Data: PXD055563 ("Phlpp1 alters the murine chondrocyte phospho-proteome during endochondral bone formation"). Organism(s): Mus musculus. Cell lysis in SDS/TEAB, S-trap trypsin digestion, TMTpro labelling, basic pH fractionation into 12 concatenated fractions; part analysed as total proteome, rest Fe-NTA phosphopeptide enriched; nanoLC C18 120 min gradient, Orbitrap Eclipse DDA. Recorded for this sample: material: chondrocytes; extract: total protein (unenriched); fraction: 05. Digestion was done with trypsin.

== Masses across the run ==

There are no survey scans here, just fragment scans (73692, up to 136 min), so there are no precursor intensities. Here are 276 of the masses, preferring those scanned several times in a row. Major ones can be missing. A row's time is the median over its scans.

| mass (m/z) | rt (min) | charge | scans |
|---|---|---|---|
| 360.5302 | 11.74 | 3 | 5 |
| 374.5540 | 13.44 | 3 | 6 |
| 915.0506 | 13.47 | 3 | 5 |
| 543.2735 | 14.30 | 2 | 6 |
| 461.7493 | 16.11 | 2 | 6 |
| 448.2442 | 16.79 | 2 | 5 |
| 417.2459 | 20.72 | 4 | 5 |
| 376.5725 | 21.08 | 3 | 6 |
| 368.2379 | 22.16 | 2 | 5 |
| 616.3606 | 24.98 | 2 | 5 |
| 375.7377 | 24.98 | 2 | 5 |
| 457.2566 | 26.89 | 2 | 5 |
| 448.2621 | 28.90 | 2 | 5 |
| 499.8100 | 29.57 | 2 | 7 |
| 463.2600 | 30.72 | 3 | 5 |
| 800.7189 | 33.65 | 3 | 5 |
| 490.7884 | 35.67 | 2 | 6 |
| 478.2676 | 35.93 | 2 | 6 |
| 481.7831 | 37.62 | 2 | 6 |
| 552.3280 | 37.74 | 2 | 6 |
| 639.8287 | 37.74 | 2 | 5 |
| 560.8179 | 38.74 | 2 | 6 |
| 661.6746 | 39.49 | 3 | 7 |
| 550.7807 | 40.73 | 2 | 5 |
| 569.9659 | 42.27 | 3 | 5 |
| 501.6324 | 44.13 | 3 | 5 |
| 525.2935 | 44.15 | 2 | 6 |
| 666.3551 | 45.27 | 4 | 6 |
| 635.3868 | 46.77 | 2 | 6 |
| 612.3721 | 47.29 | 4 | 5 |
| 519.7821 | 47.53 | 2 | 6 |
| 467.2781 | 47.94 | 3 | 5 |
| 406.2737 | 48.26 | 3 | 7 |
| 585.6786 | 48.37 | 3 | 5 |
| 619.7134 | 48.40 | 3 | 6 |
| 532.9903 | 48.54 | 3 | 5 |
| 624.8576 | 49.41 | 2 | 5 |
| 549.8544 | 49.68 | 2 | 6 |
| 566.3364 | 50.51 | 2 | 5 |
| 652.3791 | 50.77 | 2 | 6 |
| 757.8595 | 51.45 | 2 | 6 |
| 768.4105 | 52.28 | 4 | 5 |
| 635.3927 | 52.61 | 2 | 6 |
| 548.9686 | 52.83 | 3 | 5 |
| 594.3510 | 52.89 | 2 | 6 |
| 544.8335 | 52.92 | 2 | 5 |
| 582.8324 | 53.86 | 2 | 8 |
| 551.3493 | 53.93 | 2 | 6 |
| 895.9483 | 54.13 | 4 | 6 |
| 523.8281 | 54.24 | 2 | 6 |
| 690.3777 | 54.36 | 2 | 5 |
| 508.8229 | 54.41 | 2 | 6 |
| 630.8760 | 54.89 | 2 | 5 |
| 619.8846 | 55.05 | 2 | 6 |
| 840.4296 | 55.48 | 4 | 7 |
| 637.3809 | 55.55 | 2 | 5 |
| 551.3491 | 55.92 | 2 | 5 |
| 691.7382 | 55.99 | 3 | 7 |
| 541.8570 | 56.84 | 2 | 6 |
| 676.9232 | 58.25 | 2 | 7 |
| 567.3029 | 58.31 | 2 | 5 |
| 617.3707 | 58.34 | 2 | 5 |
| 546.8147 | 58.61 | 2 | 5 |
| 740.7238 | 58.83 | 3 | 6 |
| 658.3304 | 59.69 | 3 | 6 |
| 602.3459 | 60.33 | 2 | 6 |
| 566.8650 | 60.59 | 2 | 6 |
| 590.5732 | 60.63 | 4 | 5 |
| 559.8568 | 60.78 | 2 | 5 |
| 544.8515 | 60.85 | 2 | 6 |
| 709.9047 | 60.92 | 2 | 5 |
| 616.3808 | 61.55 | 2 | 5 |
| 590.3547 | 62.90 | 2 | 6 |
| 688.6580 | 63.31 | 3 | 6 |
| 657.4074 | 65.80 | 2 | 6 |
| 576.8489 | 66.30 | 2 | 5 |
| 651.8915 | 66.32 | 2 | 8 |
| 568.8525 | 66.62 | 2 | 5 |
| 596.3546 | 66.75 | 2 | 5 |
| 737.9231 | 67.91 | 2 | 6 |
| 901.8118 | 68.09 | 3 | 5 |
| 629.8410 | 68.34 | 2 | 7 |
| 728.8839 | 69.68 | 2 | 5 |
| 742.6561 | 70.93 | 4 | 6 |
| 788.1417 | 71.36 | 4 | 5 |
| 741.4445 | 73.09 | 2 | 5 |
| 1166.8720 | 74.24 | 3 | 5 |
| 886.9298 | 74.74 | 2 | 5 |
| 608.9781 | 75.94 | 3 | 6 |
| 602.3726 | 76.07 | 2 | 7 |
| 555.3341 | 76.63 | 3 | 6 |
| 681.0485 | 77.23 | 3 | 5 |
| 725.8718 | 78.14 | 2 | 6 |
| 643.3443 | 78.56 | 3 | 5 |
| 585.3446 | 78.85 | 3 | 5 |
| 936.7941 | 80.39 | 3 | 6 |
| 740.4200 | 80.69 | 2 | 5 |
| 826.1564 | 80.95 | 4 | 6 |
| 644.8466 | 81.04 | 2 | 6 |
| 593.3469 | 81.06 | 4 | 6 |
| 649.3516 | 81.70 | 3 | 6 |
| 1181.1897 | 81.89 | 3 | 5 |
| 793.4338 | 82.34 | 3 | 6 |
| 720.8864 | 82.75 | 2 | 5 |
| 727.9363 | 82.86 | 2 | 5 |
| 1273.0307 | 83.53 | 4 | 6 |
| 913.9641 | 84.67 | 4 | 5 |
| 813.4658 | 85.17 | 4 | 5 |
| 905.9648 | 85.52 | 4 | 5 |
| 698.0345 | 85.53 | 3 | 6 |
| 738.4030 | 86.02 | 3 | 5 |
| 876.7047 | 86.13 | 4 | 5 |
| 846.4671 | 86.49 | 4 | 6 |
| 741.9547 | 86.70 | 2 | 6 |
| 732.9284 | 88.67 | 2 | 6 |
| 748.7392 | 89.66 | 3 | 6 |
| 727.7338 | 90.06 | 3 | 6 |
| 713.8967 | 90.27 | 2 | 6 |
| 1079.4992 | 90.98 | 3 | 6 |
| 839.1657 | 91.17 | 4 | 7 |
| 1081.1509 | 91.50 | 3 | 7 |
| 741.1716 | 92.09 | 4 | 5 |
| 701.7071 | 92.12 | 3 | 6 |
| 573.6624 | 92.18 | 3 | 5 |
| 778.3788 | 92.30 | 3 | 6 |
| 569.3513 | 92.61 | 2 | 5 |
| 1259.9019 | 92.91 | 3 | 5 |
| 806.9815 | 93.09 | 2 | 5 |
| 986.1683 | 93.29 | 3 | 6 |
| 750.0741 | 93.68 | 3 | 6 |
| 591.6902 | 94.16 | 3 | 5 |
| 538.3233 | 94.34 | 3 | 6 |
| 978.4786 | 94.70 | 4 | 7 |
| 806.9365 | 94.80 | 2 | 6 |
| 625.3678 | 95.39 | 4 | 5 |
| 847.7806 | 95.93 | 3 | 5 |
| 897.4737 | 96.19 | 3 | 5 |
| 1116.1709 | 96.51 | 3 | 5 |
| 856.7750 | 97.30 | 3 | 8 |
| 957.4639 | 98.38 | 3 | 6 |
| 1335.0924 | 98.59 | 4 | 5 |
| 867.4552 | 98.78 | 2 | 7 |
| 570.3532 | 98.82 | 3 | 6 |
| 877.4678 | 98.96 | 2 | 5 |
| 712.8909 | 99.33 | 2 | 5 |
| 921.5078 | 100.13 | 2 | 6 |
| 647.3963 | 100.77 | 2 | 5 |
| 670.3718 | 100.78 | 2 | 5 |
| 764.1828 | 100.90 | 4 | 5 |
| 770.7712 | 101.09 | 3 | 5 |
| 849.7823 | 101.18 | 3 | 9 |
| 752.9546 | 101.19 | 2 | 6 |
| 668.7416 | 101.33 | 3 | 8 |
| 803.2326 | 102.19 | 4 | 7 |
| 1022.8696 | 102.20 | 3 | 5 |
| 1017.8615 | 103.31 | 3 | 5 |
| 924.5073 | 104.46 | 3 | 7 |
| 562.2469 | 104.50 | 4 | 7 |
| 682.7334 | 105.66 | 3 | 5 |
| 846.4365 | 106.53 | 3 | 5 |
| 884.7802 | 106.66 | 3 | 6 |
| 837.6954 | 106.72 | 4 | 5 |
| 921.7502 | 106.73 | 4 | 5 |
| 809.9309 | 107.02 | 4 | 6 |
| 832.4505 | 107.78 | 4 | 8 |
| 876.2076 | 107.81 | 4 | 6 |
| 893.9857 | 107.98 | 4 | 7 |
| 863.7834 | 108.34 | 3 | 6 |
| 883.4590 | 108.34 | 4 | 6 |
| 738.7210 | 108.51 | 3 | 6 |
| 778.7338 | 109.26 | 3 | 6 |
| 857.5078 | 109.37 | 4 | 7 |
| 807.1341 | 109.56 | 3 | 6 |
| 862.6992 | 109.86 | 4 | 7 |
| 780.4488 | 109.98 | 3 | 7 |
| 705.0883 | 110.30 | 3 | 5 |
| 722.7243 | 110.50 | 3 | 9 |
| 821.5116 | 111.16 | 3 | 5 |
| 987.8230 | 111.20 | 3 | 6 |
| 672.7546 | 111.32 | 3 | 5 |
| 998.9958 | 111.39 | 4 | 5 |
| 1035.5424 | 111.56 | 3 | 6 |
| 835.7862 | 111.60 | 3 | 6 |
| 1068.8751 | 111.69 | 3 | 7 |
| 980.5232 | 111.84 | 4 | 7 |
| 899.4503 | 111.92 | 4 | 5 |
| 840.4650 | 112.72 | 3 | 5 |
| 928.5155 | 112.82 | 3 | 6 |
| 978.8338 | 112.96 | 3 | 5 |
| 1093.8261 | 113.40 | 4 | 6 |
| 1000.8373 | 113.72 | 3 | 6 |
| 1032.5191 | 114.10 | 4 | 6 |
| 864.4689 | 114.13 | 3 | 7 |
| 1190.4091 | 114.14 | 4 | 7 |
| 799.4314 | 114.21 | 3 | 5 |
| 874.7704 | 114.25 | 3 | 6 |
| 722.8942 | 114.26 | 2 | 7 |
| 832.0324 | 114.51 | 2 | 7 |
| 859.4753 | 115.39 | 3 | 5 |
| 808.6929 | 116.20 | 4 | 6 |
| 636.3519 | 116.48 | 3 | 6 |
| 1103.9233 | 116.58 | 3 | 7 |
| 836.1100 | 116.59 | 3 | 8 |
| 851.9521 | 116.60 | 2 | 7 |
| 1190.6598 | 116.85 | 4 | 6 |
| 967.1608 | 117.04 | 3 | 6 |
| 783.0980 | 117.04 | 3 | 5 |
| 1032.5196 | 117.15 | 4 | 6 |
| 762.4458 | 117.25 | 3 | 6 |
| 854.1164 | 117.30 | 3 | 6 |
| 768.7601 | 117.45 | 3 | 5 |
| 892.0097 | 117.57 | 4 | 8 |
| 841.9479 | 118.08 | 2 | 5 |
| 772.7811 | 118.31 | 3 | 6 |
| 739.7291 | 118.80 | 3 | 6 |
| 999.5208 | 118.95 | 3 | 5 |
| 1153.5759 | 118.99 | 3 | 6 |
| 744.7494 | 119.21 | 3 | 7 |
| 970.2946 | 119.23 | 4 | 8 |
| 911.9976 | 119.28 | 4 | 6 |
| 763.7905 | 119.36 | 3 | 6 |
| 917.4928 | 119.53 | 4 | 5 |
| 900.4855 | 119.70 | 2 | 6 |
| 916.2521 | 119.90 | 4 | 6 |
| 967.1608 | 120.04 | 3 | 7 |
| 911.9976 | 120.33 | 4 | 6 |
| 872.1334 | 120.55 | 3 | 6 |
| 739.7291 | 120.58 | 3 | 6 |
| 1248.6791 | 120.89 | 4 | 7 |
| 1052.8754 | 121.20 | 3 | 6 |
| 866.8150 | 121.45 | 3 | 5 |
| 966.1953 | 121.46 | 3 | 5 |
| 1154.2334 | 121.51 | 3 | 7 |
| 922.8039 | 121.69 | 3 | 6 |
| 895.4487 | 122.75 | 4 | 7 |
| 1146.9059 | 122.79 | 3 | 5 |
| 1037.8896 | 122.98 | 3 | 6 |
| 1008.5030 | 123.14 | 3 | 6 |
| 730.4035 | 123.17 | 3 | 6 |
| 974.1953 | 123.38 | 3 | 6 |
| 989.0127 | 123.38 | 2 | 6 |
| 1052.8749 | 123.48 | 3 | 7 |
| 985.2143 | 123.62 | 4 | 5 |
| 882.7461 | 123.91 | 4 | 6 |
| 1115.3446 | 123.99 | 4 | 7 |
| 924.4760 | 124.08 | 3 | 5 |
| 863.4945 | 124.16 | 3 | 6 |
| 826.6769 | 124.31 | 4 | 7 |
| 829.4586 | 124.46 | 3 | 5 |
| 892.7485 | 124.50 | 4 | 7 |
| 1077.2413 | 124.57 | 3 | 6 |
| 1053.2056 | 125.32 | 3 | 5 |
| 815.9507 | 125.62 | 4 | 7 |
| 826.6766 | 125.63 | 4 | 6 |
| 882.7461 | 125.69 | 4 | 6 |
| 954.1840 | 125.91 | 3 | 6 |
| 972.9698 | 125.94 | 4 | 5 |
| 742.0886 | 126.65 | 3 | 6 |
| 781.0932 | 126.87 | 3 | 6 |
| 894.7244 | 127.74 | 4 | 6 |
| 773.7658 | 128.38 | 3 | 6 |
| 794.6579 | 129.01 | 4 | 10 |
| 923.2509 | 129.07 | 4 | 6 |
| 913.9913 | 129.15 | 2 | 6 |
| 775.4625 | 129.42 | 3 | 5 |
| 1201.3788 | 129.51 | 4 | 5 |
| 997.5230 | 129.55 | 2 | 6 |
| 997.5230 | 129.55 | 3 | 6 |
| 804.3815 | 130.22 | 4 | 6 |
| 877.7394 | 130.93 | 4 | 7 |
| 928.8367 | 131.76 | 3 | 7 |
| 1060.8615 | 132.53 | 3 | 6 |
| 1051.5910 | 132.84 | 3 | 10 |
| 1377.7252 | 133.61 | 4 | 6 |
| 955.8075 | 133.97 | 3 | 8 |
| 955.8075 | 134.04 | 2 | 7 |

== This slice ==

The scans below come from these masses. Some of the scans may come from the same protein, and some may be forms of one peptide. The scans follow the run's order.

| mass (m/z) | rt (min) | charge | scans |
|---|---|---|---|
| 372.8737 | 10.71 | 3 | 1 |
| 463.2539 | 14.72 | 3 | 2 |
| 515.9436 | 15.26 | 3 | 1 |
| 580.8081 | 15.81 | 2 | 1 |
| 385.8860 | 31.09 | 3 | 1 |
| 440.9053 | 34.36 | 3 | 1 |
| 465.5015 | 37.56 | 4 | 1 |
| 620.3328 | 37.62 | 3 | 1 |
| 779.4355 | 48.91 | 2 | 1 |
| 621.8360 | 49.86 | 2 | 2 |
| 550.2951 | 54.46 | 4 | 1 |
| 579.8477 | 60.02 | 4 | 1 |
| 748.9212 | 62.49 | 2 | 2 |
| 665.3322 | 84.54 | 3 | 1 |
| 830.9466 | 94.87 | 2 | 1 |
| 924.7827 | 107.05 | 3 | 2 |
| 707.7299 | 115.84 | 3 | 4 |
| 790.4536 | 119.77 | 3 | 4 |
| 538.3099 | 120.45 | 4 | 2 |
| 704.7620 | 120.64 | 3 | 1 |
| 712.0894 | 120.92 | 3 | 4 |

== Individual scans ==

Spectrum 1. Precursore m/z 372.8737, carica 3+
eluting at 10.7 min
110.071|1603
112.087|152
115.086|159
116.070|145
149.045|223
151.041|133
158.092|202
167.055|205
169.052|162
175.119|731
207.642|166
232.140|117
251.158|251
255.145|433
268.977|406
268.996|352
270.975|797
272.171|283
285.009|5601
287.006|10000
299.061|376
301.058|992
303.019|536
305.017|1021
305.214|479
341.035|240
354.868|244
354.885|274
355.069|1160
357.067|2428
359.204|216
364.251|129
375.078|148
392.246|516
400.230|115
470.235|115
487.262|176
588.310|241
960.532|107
Sequences that fit:
* (tmtpro)-SHTQSPR - good, 90%
Source protein: DNA-dependent protein kinase catalytic subunit (Prkdc, P97313)
Annotation:
175.119: y1
272.171: y2
359.204: y3
487.262: y4
588.310: y5
392.246: b1
158.092: y1-NH3
255.145: y2-NH3
470.235: y4-NH3
364.251: a1
110.071: imm. H
112.087: imm. R-NH3
305.214: tag ion

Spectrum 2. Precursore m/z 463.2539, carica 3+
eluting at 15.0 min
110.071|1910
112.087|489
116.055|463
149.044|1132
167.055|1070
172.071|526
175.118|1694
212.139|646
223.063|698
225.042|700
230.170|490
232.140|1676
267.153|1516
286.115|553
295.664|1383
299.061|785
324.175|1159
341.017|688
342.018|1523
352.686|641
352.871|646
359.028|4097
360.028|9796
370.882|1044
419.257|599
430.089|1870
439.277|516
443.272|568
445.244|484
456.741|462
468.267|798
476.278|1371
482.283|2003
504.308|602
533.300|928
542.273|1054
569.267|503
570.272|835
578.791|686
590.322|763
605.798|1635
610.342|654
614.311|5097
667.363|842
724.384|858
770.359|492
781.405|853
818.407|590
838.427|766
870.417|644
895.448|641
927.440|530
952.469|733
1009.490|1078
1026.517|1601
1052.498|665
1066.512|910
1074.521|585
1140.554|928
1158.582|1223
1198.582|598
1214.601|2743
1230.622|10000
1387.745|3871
Sequences that fit:
* (tmtpro)-GGGGGGGGGAPR(me)GR - good, 85%
Source protein: Serine/arginine-rich splicing factor 1 (Srsf1, Q6PDM2)
Annotation:
175.118: y1
232.140: y2
456.741: y11 2+
1026.517: y13
419.257: b2
476.278: b3
533.300: b4
590.322: b5
818.407: b9
482.283: y4-NH3
610.342: y6-NH3
667.363: y7-NH3
724.384: y8-NH3
781.405: y9-NH3
838.427: y10-NH3
895.448: y11-NH3
952.469: y12-NH3
1009.490: y13-NH3
1387.745: prec
172.071: internal GGG
112.087: imm. R-NH3

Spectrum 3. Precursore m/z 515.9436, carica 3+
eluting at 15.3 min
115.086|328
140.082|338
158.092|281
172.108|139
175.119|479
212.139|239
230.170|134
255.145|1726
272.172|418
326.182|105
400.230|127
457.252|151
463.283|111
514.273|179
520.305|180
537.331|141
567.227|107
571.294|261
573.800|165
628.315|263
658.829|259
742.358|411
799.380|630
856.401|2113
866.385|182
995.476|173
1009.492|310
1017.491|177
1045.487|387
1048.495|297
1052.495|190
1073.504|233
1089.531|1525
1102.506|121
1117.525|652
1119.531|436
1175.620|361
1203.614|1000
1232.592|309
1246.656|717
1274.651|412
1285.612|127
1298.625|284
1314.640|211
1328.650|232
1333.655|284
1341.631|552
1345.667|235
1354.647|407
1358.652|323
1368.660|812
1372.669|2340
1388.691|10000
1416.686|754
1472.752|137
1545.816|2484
Sequences that fit:
* (tmtpro)-GTGR(me)GGGGGGGGGAPR - good, 90%
Source protein: Serine/arginine-rich splicing factor 1 (Srsf1, Q6PDM2)
Annotation:
175.119: y1
272.172: y2
172.108: y3 2+
400.230: y4
457.252: y5
514.273: y6
571.294: y7
628.315: y8
742.358: y10
799.380: y11
856.401: y12
463.283: b2
520.305: b3
573.800: b12 2+
1203.614: b13
1274.651: b14
158.092: y1-NH3
255.145: y2-NH3
326.182: y3-NH3
1009.492: y13-NH3
1175.620: a13
1246.656: a14
1545.816: prec

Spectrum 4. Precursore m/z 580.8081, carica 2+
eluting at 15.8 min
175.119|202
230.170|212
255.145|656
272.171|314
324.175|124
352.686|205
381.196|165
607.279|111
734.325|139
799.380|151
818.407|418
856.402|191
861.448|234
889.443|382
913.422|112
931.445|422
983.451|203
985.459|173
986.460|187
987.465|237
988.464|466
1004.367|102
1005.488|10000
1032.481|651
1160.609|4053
Compared with scan 2, the neutral mass is about 227.14 Da lighter. The peaks in common include scan 2's b9 and y1. Shifted by that mass: that scan's y13 to 799.380 (y11 here).
Sequences that fit:
* (tmtpro)-GGGGGGGGGAPR - good, 90%
Source protein: Serine/arginine-rich splicing factor 1 (Srsf1, Q6PDM2)
Annotation:
175.119: y1
272.171: y2
799.380: y11
818.407: b9
889.443: b10
255.145: y2-NH3
861.448: a10
1160.609: prec

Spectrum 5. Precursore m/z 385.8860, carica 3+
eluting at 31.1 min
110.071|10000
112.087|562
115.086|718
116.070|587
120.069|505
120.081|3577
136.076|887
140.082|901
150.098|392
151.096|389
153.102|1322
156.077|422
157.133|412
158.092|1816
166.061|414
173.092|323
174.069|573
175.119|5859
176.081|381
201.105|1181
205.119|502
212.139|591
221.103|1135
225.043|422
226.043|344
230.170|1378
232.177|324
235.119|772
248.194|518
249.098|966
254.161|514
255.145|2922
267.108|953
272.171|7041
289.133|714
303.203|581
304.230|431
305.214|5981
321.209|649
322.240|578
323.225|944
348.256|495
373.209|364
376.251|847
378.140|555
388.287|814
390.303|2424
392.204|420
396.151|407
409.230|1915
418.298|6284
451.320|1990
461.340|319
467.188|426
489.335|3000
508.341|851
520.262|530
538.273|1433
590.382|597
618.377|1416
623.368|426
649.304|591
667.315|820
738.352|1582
Sequences that fit:
* (tmtpro)-LAEEHPR - firm, 99%
Source protein: CDK5 regulatory subunit-associated protein 2 (Cdk5rap2, Q8K389)
Annotation:
175.119: y1
272.171: y2
409.230: y3
205.119: y3 2+
538.273: y4
667.315: y5
738.352: y6
418.298: b1
489.335: b2
618.377: b3
158.092: y1-NH3
254.161: y2-H2O
255.145: y2-NH3
392.204: y3-NH3
520.262: y4-H2O
649.304: y5-H2O
390.303: a1
461.340: a2
590.382: a3
235.119: internal HP
249.098: internal EH-H2O
267.108: internal EH
378.140: internal EEH-H2O
396.151: internal EEH
467.188: internal AEEH
110.071: imm. H
112.087: imm. R-NH3
305.214: tag ion

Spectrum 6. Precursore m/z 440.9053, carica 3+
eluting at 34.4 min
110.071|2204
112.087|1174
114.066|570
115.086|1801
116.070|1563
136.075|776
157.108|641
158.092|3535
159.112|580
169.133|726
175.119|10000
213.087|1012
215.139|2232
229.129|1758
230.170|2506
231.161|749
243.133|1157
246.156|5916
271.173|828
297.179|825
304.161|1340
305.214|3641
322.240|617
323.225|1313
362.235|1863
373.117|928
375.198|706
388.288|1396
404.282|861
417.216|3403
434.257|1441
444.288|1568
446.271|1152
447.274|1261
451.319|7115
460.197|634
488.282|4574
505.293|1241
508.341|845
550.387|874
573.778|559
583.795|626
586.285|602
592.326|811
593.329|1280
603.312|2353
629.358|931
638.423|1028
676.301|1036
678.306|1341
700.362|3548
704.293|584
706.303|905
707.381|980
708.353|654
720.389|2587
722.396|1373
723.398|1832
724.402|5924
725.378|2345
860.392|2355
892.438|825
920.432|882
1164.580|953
Sequences that fit:
* (tmtpro)-RC(cam)PDLEAR - firm, 99%
Source protein: Mitogen-activated protein kinase kinase kinase kinase 5 (Map4k5, Q8BPM2)
Annotation:
175.119: y1
246.156: y2
375.198: y3
488.282: y4
603.312: y5
700.362: y6
860.392: y7
231.161: b1 2+
417.216: b4 2+
157.108: y1-H2O
158.092: y1-NH3
229.129: y2-NH3
586.285: y5-NH3
373.117: internal C(cam)PD
112.087: imm. R-NH3
305.214: tag ion

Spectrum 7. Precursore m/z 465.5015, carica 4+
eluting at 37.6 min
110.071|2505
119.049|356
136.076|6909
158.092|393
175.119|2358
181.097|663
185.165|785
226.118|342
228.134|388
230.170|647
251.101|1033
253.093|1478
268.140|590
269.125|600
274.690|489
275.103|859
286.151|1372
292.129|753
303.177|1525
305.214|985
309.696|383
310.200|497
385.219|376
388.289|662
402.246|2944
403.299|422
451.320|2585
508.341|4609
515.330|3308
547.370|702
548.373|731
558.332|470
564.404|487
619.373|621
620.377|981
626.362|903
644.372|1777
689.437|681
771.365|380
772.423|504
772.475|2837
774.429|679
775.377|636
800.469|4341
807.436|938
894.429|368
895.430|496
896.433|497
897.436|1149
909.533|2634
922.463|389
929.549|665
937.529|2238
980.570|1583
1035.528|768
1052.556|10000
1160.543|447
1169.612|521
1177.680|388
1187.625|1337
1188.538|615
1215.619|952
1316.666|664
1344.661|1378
Sequences that fit:
* (tmtpro)-RNPQHDYELVQR - firm, 99%
Source protein: Mitogen-activated protein kinase kinase kinase kinase 5 (Map4k5, Q8BPM2)
Annotation:
175.119: y1
303.177: y2
402.246: y3
515.330: y4
644.372: y5
807.436: y6
922.463: y7
800.469: b4
937.529: b5
1052.556: b6
1215.619: b7
1344.661: b8
158.092: y1-NH3
286.151: y2-NH3
385.219: y3-NH3
626.362: y5-H2O
558.332: b2-NH3
1035.528: b6-NH3
772.475: a4
909.533: a5
1187.625: a7
1316.666: a8
226.118: internal PQ
228.134: internal VQ
253.093: internal HD
110.071: imm. H
136.076: imm. Y
305.214: tag ion

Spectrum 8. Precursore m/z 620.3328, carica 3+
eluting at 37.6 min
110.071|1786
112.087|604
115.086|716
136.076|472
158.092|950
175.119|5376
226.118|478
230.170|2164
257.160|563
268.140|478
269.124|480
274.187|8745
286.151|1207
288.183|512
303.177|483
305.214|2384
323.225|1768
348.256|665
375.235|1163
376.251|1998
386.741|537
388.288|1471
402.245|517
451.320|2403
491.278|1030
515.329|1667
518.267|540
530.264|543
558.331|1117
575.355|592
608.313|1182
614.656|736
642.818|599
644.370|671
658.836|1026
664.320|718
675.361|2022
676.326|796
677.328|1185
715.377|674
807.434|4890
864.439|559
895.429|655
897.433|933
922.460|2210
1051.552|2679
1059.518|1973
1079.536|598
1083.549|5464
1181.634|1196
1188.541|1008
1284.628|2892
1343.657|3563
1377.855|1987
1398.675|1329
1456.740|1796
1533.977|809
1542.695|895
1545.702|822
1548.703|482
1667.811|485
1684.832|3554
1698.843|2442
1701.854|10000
The same neutral mass as scan 7, at another charge and at about the same time. Recurring here: scan 7's y1, y2, y3, y4, y5, y6 and y7.
Sequences that fit:
* (tmtpro)-RNPQHDYELVQR - firm, 99%
Source protein: Mitogen-activated protein kinase kinase kinase kinase 5 (Map4k5, Q8BPM2)
Annotation:
175.119: y1
303.177: y2
402.245: y3
515.329: y4
644.370: y5
807.434: y6
922.460: y7
1059.518: y8
530.264: y8 2+
1284.628: y10
642.818: y10 2+
1398.675: y11
575.355: b2
288.183: b2 2+
608.313: b7 2+
158.092: y1-NH3
286.151: y2-NH3
558.331: b2-NH3
518.267: b6-NH3 2+
664.320: b8-NH3 2+
614.656: prec-NH3 3+
110.071: imm. H
112.087: imm. R-NH3
136.076: imm. Y
305.214: tag ion

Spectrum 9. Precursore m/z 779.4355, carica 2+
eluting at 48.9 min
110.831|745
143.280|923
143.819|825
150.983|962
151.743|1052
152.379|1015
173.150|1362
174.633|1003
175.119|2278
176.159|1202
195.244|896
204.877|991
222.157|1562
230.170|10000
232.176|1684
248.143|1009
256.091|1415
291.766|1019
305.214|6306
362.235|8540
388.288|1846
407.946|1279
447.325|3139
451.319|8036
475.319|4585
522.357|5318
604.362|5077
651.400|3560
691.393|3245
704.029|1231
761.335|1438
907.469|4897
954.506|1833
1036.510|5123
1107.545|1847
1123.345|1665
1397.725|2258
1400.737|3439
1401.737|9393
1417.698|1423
Sequences that fit:
* (tmtpro)-GIESTDEAK(tmtpro) - firm, 99%
Source protein: Conserved oligomeric Golgi complex subunit 4 (Cog4, Q8R1U1)
Annotation:
451.319: y1
522.357: y2
651.400: y3
954.506: y6
362.235: b1
475.319: b2
604.362: b3
691.393: b4
907.469: b6
1036.510: b7
1107.545: b8
447.325: a2
305.214: tag ion

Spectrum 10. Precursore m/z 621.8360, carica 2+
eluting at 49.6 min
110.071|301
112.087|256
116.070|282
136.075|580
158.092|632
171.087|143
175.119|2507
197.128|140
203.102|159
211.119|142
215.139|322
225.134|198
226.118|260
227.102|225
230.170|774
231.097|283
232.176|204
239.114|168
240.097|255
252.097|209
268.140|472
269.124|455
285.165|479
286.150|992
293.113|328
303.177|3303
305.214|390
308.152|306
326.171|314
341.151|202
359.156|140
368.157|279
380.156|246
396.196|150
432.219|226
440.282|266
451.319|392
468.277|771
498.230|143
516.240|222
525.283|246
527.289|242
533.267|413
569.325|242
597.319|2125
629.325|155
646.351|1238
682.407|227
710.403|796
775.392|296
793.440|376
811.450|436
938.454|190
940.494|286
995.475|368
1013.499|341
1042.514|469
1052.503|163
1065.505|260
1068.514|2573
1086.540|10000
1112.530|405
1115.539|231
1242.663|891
Sequences that fit:
* (tmtpro)-YEITEQR - firm, 99%
Source protein: Large ribosomal subunit protein eL6 (Rpl6, P47911)
Annotation:
175.119: y1
303.177: y2
432.219: y3
533.267: y4
646.351: y5
775.392: y6
468.277: b1
597.319: b2
710.403: b3
811.450: b4
940.494: b5
158.092: y1-NH3
285.165: y2-H2O
286.150: y2-NH3
516.240: y4-NH3
629.325: y5-NH3
793.440: b4-H2O
440.282: a1
569.325: a2
682.407: a3
1242.663: prec
359.156: internal TEQ
112.087: imm. R-NH3
136.075: imm. Y
305.214: tag ion

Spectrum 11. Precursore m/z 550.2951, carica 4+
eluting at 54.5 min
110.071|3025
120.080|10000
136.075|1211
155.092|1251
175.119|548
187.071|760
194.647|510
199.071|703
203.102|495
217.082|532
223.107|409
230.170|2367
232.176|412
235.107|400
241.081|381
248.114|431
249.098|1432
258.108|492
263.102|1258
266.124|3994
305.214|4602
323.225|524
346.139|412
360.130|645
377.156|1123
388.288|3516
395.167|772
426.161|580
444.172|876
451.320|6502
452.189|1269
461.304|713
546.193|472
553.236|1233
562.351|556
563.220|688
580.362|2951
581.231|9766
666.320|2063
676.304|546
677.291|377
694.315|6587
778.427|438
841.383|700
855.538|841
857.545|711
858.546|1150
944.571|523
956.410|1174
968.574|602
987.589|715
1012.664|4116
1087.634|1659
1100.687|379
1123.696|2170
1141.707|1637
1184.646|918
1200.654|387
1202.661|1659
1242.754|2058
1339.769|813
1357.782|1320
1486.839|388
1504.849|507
Sequences that fit:
* HQEGEIFDTEK(tmtpro)EK(tmtpro) - firm, 99%
Source protein: Large ribosomal subunit protein eL6 (Rpl6, P47911)
Annotation:
451.320: y1
580.362: y2
1012.664: y3
1141.707: y4
1242.754: y5
1357.782: y6
1504.849: y7
266.124: b2
395.167: b3
452.189: b4
581.231: b5
694.315: b6
841.383: b7
956.410: b8
562.351: y2-H2O
1123.696: y4-H2O
1339.769: y6-H2O
1486.839: y7-H2O
248.114: b2-H2O
249.098: b2-NH3
377.156: b3-H2O
563.220: b5-H2O
676.304: b6-H2O
677.291: b6-NH3
553.236: a5
666.320: a6
187.071: internal EG
199.071: internal DT-H2O
217.082: internal DT
235.107: internal FD-CO
258.108: internal QE
263.102: internal FD
444.172: internal QEGE
778.427: internal DTEK(tmtpro)
110.071: imm. H
120.080: imm. F
305.214: tag ion

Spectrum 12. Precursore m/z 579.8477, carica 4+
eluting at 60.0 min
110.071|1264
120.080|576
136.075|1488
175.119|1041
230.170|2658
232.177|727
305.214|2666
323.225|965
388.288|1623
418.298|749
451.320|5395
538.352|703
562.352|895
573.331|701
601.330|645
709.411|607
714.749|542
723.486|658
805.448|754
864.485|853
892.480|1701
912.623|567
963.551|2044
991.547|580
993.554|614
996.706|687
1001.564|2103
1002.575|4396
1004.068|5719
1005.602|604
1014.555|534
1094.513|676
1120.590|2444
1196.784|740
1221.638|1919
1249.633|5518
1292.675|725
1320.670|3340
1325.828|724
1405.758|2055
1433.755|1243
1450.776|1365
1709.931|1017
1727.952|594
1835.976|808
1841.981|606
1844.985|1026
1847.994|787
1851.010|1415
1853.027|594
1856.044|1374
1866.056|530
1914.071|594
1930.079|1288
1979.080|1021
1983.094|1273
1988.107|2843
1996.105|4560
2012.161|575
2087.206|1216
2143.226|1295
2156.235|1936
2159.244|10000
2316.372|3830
Sequences that fit:
* (tmtpro)-RESQSVEEALK(tmtpro)K(tmtpro) - firm, 99%
Source protein: GMP synthase [glutamine-hydrolyzing] (Gmps, Q3THK7)
Annotation:
451.320: y1
996.706: y3
1196.784: y5
1325.828: y6
1856.044: y11
805.448: b4
892.480: b5
991.547: b6
1120.590: b7
1249.633: b8
1320.670: b9
1433.755: b10
1866.056: b11
573.331: b2-NH3
864.485: a5
963.551: a6
1221.638: a8
1292.675: a9
1405.758: a10
2316.372: prec
305.214: tag ion

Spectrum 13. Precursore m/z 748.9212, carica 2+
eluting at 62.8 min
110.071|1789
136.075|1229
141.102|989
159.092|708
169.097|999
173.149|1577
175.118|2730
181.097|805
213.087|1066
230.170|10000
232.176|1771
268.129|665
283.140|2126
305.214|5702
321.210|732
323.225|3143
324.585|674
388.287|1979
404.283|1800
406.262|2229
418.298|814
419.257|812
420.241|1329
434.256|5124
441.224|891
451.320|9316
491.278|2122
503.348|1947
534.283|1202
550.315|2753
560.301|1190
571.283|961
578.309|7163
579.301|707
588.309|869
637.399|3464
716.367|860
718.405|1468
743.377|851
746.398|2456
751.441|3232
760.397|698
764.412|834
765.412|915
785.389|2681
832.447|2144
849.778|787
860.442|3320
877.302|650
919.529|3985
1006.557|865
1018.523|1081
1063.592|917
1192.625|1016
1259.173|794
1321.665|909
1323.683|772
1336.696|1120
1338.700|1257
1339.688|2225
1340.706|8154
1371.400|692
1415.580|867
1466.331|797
Sequences that fit:
* (tmtpro)-EGSPANWK(tmtpro) - firm, 99%
Source protein: Actin-like protein 6A (Actl6a, Q9Z2N8)
Annotation:
451.320: y1
637.399: y2
751.441: y3
919.529: y5
1006.557: y6
1063.592: y7
434.256: b1
491.278: b2
578.309: b3
746.398: b5
860.442: b6
560.301: b3-H2O
406.262: a1
550.315: a3
718.405: a5
832.447: a6
283.140: internal PAN
159.092: imm. W
305.214: tag ion

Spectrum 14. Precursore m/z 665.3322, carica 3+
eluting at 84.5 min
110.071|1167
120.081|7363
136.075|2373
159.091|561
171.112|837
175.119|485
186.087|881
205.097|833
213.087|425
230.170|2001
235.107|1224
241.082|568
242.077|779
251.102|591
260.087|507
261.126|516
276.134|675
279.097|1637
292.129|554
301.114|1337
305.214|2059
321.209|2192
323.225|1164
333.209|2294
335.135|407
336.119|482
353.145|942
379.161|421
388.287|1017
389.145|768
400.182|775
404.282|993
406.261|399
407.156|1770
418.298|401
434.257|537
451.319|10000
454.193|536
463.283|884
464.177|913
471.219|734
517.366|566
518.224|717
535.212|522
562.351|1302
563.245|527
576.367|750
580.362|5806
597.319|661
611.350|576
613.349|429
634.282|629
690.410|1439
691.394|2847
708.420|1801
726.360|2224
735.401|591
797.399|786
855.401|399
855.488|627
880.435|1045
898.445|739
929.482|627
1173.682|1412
Sequences that fit: none found

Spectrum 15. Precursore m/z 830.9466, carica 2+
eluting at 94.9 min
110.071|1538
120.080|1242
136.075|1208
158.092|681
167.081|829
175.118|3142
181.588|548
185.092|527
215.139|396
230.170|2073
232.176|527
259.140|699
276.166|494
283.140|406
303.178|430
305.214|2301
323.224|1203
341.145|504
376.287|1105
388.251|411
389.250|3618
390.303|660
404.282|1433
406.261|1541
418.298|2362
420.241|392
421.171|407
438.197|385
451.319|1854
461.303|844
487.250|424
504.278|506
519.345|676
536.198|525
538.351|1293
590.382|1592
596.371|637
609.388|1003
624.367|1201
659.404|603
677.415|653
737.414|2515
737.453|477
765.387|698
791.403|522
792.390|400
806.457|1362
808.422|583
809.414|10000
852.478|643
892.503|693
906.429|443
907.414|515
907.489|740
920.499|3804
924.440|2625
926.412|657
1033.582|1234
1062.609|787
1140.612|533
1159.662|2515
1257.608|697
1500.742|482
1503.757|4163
Sequences that fit:
* (tmtpro)-VGYIN(deam)GTFDLTR - firm, 99%
Source protein: Ubiquitin carboxyl-terminal hydrolase 47 (Usp47, Q8BY87)
Annotation:
175.118: y1
276.166: y2
389.250: y3
504.278: y4
809.414: y7
924.440: y8
1257.608: y11
404.282: b1
461.303: b2
624.367: b3
737.453: b4
852.478: b5
158.092: y1-NH3
259.140: y2-NH3
487.250: y4-NH3
791.403: y7-H2O
792.390: y7-NH3
906.429: y8-H2O
907.414: y8-NH3
376.287: a1
596.371: a3
215.139: internal LT
421.171: internal N(deam)GTF
120.080: imm. F
136.075: imm. Y
305.214: tag ion

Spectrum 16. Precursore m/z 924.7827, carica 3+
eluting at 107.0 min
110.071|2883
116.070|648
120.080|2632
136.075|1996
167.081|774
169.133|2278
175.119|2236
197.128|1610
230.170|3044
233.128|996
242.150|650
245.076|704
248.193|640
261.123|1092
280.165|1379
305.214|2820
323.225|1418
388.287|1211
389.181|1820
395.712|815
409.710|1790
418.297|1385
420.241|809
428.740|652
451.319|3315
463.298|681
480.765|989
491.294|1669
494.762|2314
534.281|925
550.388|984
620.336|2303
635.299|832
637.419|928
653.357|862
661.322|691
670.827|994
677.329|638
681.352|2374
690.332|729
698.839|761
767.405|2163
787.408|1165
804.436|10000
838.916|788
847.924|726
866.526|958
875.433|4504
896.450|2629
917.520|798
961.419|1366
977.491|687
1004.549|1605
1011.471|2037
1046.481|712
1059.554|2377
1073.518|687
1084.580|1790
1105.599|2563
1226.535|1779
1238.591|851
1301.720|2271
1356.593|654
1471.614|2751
Sequences that fit:
* (tmtpro)-WEFEDSEEDPVTSIPYQLQR - firm, 99%
Source protein: Ubiquitin carboxyl-terminal hydrolase 47 (Usp47, Q8BY87)
Annotation:
175.119: y1
804.436: y6
917.520: y7
1004.549: y8
1105.599: y9
1301.720: y11
491.294: b1
620.336: b2
767.405: b3
896.450: b4
1011.471: b5
1356.593: b8
1471.614: b9
787.408: y6-NH3
463.298: a1
389.181: internal PYQ
120.080: imm. F
136.075: imm. Y
305.214: tag ion

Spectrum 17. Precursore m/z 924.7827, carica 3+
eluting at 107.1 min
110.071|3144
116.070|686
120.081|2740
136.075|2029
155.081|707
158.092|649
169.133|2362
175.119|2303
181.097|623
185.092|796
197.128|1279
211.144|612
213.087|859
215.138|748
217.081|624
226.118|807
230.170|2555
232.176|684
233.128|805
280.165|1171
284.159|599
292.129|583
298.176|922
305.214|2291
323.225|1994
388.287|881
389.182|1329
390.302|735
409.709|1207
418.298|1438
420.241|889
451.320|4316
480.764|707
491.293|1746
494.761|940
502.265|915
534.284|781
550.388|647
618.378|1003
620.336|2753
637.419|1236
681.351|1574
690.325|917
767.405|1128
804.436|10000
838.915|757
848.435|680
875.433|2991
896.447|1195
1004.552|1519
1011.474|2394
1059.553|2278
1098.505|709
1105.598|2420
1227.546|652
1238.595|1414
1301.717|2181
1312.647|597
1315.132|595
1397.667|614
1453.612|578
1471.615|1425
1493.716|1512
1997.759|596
The same precursor as scan 16 and at about the same time. Shared peaks include that scan's b4, b5, b9, y1, y6, y8, y9 and y11.
Sequences that fit:
* (tmtpro)-WEFEDSEEDPVTSIPYQLQR - firm, 99%
Source protein: Ubiquitin carboxyl-terminal hydrolase 47 (Usp47, Q8BY87)
Annotation:
175.119: y1
804.436: y6
1004.552: y8
1105.598: y9
1301.717: y11
491.293: b1
620.336: b2
767.405: b3
896.447: b4
1011.474: b5
1098.505: b6
1227.546: b7
1471.615: b9
158.092: y1-NH3
1453.612: b9-H2O
280.165: internal PVT-H2O
298.176: internal PVT
389.182: internal PYQ
502.265: internal IPYQ
120.081: imm. F
136.075: imm. Y
305.214: tag ion

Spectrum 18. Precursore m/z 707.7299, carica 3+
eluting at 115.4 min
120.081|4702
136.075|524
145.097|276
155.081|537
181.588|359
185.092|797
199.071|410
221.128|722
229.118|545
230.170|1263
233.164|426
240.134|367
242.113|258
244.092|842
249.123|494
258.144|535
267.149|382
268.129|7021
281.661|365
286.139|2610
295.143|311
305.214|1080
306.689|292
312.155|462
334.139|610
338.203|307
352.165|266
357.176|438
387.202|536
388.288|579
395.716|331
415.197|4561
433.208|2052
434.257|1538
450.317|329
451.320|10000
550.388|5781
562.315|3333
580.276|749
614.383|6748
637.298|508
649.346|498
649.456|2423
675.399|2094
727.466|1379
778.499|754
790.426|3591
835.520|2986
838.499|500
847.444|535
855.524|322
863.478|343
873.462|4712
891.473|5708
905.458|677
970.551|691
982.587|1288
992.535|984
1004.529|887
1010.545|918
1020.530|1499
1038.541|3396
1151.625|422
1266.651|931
Sequences that fit:
* (tmtpro)-EQLDTFIDQLYK(tmtpro) - firm, 99%
Source protein: Protein-lysine N-trimethyltransferase SMYD5 (Smyd5, Q3TYX3)
Annotation:
451.320: y1
614.383: y2
727.466: y3
855.524: y4
970.551: y5
434.257: b1
562.315: b2
675.399: b3
790.426: b4
891.473: b5
1038.541: b6
1151.625: b7
1266.651: b8
838.499: y4-NH3
873.462: b5-H2O
1020.530: b6-H2O
863.478: a5
1010.545: a6
221.128: internal TF-CO
229.118: internal LD
244.092: internal DQ
249.123: internal TF
357.176: internal QLD
120.081: imm. F
136.075: imm. Y
305.214: tag ion

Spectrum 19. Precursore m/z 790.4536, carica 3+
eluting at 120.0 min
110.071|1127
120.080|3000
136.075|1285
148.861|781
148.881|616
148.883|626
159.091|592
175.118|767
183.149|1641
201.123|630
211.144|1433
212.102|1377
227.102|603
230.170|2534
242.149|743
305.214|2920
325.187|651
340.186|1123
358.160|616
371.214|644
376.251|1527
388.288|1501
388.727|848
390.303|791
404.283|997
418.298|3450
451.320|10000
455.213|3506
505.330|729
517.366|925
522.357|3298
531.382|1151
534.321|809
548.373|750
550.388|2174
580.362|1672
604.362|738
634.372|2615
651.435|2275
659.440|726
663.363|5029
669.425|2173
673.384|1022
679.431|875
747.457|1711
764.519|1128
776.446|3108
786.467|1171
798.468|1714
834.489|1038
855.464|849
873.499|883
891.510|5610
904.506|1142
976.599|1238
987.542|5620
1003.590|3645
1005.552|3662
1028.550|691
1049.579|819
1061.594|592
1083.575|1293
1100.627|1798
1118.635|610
Sequences that fit:
* (tmtpro)-LSEISGIPLEDIEFAK(tmtpro) - firm, 99%
Source protein: Ubiquitin carboxyl-terminal hydrolase 47 (Usp47, Q8BY87)
Annotation:
451.320: y1
522.357: y2
669.425: y3
798.468: y4
418.298: b1
505.330: b2
634.372: b3
747.457: b4
834.489: b5
891.510: b6
873.499: b6-H2O
390.303: a1
340.186: internal PLE
358.160: internal LED
455.213: internal PLED
120.080: imm. F
305.214: tag ion

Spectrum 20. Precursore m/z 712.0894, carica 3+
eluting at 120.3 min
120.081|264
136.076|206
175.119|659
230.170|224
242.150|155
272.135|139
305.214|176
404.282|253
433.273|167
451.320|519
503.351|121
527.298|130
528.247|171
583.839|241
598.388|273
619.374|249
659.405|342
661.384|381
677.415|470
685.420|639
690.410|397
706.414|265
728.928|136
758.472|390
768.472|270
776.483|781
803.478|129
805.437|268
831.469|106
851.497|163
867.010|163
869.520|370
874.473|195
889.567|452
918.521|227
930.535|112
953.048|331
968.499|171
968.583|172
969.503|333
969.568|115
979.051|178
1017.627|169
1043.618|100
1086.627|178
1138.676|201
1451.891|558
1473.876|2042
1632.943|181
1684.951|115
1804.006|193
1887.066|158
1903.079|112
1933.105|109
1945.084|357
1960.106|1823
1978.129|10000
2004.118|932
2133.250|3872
Sequences that fit: unassigned

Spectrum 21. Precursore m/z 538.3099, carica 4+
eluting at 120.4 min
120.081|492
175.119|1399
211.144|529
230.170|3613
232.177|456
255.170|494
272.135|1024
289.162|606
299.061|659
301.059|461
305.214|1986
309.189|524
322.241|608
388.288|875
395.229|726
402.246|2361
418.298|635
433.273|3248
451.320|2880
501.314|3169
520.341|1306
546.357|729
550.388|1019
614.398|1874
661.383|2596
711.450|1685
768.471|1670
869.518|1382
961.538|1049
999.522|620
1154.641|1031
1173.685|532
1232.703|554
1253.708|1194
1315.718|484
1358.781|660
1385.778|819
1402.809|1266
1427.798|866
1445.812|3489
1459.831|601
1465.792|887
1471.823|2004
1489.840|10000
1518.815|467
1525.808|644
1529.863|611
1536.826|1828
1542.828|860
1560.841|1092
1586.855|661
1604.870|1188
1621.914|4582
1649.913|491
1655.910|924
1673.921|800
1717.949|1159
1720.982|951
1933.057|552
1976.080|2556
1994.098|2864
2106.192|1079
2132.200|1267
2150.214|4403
Sequences that fit: no confident match

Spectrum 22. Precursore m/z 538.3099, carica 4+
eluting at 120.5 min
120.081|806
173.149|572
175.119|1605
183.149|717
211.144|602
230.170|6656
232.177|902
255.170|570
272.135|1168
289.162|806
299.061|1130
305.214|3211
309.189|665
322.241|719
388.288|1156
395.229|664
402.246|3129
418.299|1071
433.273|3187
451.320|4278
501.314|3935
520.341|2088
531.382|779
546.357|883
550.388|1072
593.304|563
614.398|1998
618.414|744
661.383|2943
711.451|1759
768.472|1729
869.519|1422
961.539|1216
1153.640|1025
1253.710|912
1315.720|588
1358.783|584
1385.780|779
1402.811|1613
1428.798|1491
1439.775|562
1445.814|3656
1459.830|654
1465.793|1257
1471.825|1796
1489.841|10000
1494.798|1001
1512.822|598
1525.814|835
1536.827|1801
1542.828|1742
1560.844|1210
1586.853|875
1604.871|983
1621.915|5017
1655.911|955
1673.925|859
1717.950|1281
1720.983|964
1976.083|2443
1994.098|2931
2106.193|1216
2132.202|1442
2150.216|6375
Sequences that fit: unassigned

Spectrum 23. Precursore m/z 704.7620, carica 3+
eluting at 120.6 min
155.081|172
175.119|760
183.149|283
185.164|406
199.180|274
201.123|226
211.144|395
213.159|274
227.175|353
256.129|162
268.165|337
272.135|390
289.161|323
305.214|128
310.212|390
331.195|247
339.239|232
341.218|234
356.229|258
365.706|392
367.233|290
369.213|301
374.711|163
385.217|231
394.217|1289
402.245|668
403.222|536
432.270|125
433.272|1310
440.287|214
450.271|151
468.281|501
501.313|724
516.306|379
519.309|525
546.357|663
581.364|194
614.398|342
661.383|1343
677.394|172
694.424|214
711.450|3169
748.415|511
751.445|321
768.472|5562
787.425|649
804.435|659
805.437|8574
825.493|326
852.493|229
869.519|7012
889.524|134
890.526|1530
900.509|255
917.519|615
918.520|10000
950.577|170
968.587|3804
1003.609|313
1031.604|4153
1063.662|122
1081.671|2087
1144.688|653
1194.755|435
Sequences that fit:
* (tmtpro)-QLDSGLLLVTGPLVINR - firm, 99%
Source protein: Large ribosomal subunit protein eL6 (Rpl6, P47911)
Annotation:
175.119: y1
289.161: y2
402.245: y3
501.313: y4
614.398: y5
711.450: y6
356.229: y6 2+
768.472: y7
869.519: y8
968.587: y9
1081.671: y10
1194.755: y11
433.272: b1
546.357: b2
661.383: b3
748.415: b4
805.437: b5
918.520: b6
1031.604: b7
1144.688: b8
272.135: y2-NH3
385.217: y3-NH3
694.424: y6-NH3
751.445: y7-NH3
852.493: y8-NH3
950.577: y9-H2O
1063.662: y10-H2O
787.425: b5-H2O
900.509: b6-H2O
890.526: a6
1003.609: a7
155.081: internal GP
183.149: internal PL-CO
185.164: internal LV-CO
199.180: internal LL-CO
201.123: internal VT
211.144: internal PL
213.159: internal LV
227.175: internal LL
256.129: internal TGP
268.165: internal GPL
310.212: internal PLV
367.233: internal GPLV
369.213: internal TGPL
440.287: internal LVIN
305.214: tag ion

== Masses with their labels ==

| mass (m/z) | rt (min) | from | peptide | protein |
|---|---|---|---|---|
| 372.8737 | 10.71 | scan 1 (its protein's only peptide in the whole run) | (tmtpro)-SHTQSPR | Prkdc (rests on one peptide) |
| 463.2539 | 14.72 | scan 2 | (tmtpro)-GGGGGGGGGAPR(me)GR | Srsf1 |
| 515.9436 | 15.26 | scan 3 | (tmtpro)-GTGR(me)GGGGGGGGGAPR | Srsf1 |
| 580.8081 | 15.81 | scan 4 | (tmtpro)-GGGGGGGGGAPR | Srsf1 |
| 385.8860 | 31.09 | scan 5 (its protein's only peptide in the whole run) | (tmtpro)-LAEEHPR | Cdk5rap2 (rests on one peptide) |
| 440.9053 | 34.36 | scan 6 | (tmtpro)-RC(cam)PDLEAR | Map4k5 |
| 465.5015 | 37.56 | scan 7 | (tmtpro)-RNPQHDYELVQR | Map4k5 |
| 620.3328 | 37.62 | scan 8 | (tmtpro)-RNPQHDYELVQR | Map4k5 |
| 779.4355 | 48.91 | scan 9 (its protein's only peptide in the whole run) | (tmtpro)-GIESTDEAK(tmtpro) | Cog4 (rests on one peptide) |
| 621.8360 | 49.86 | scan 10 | (tmtpro)-YEITEQR | Rpl6 |
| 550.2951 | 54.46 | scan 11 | HQEGEIFDTEK(tmtpro)EK(tmtpro) | Rpl6 |
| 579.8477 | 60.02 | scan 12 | (tmtpro)-RESQSVEEALK(tmtpro)K(tmtpro) | Gmps |
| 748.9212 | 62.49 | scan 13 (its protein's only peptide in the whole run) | (tmtpro)-EGSPANWK(tmtpro) | Actl6a (rests on one peptide) |
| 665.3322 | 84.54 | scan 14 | no label | - |
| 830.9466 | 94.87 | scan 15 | (tmtpro)-VGYIN(deam)GTFDLTR | Usp47 |
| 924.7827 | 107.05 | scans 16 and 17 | (tmtpro)-WEFEDSEEDPVTSIPYQLQR | Usp47 |
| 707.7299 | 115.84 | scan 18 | (tmtpro)-EQLDTFIDQLYK(tmtpro) | Smyd5 |
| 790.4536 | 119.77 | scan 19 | (tmtpro)-LSEISGIPLEDIEFAK(tmtpro) | Usp47 |
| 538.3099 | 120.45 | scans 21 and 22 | no label | - |
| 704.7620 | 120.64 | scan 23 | (tmtpro)-QLDSGLLLVTGPLVINR | Rpl6 |
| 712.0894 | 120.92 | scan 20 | no label | - |

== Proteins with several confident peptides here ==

- Scans 2, 3 and 4: 3 peptides of Serine/arginine-rich splicing factor 1 (Srsf1, Q6PDM2). These scans cover residues 94-111 of its 248 residues.
- Scans 6, 7 and 8: 2 peptides of Mitogen-activated protein kinase kinase kinase kinase 5 (Map4k5, Q8BPM2). These scans cover residues 14-25 and 417-424 of its 847 residues.
- Scans 10, 11 and 23: 3 peptides of Large ribosomal subunit protein eL6 (Rpl6, P47911). These scans cover residues 175-191 and 235-254 of its 296 residues.
- Scans 15, 16, 17 and 19: 3 peptides of Ubiquitin carboxyl-terminal hydrolase 47 (Usp47, Q8BY87). These scans cover residues 81-92, 219-238 and 1260-1275 of its 1376 residues.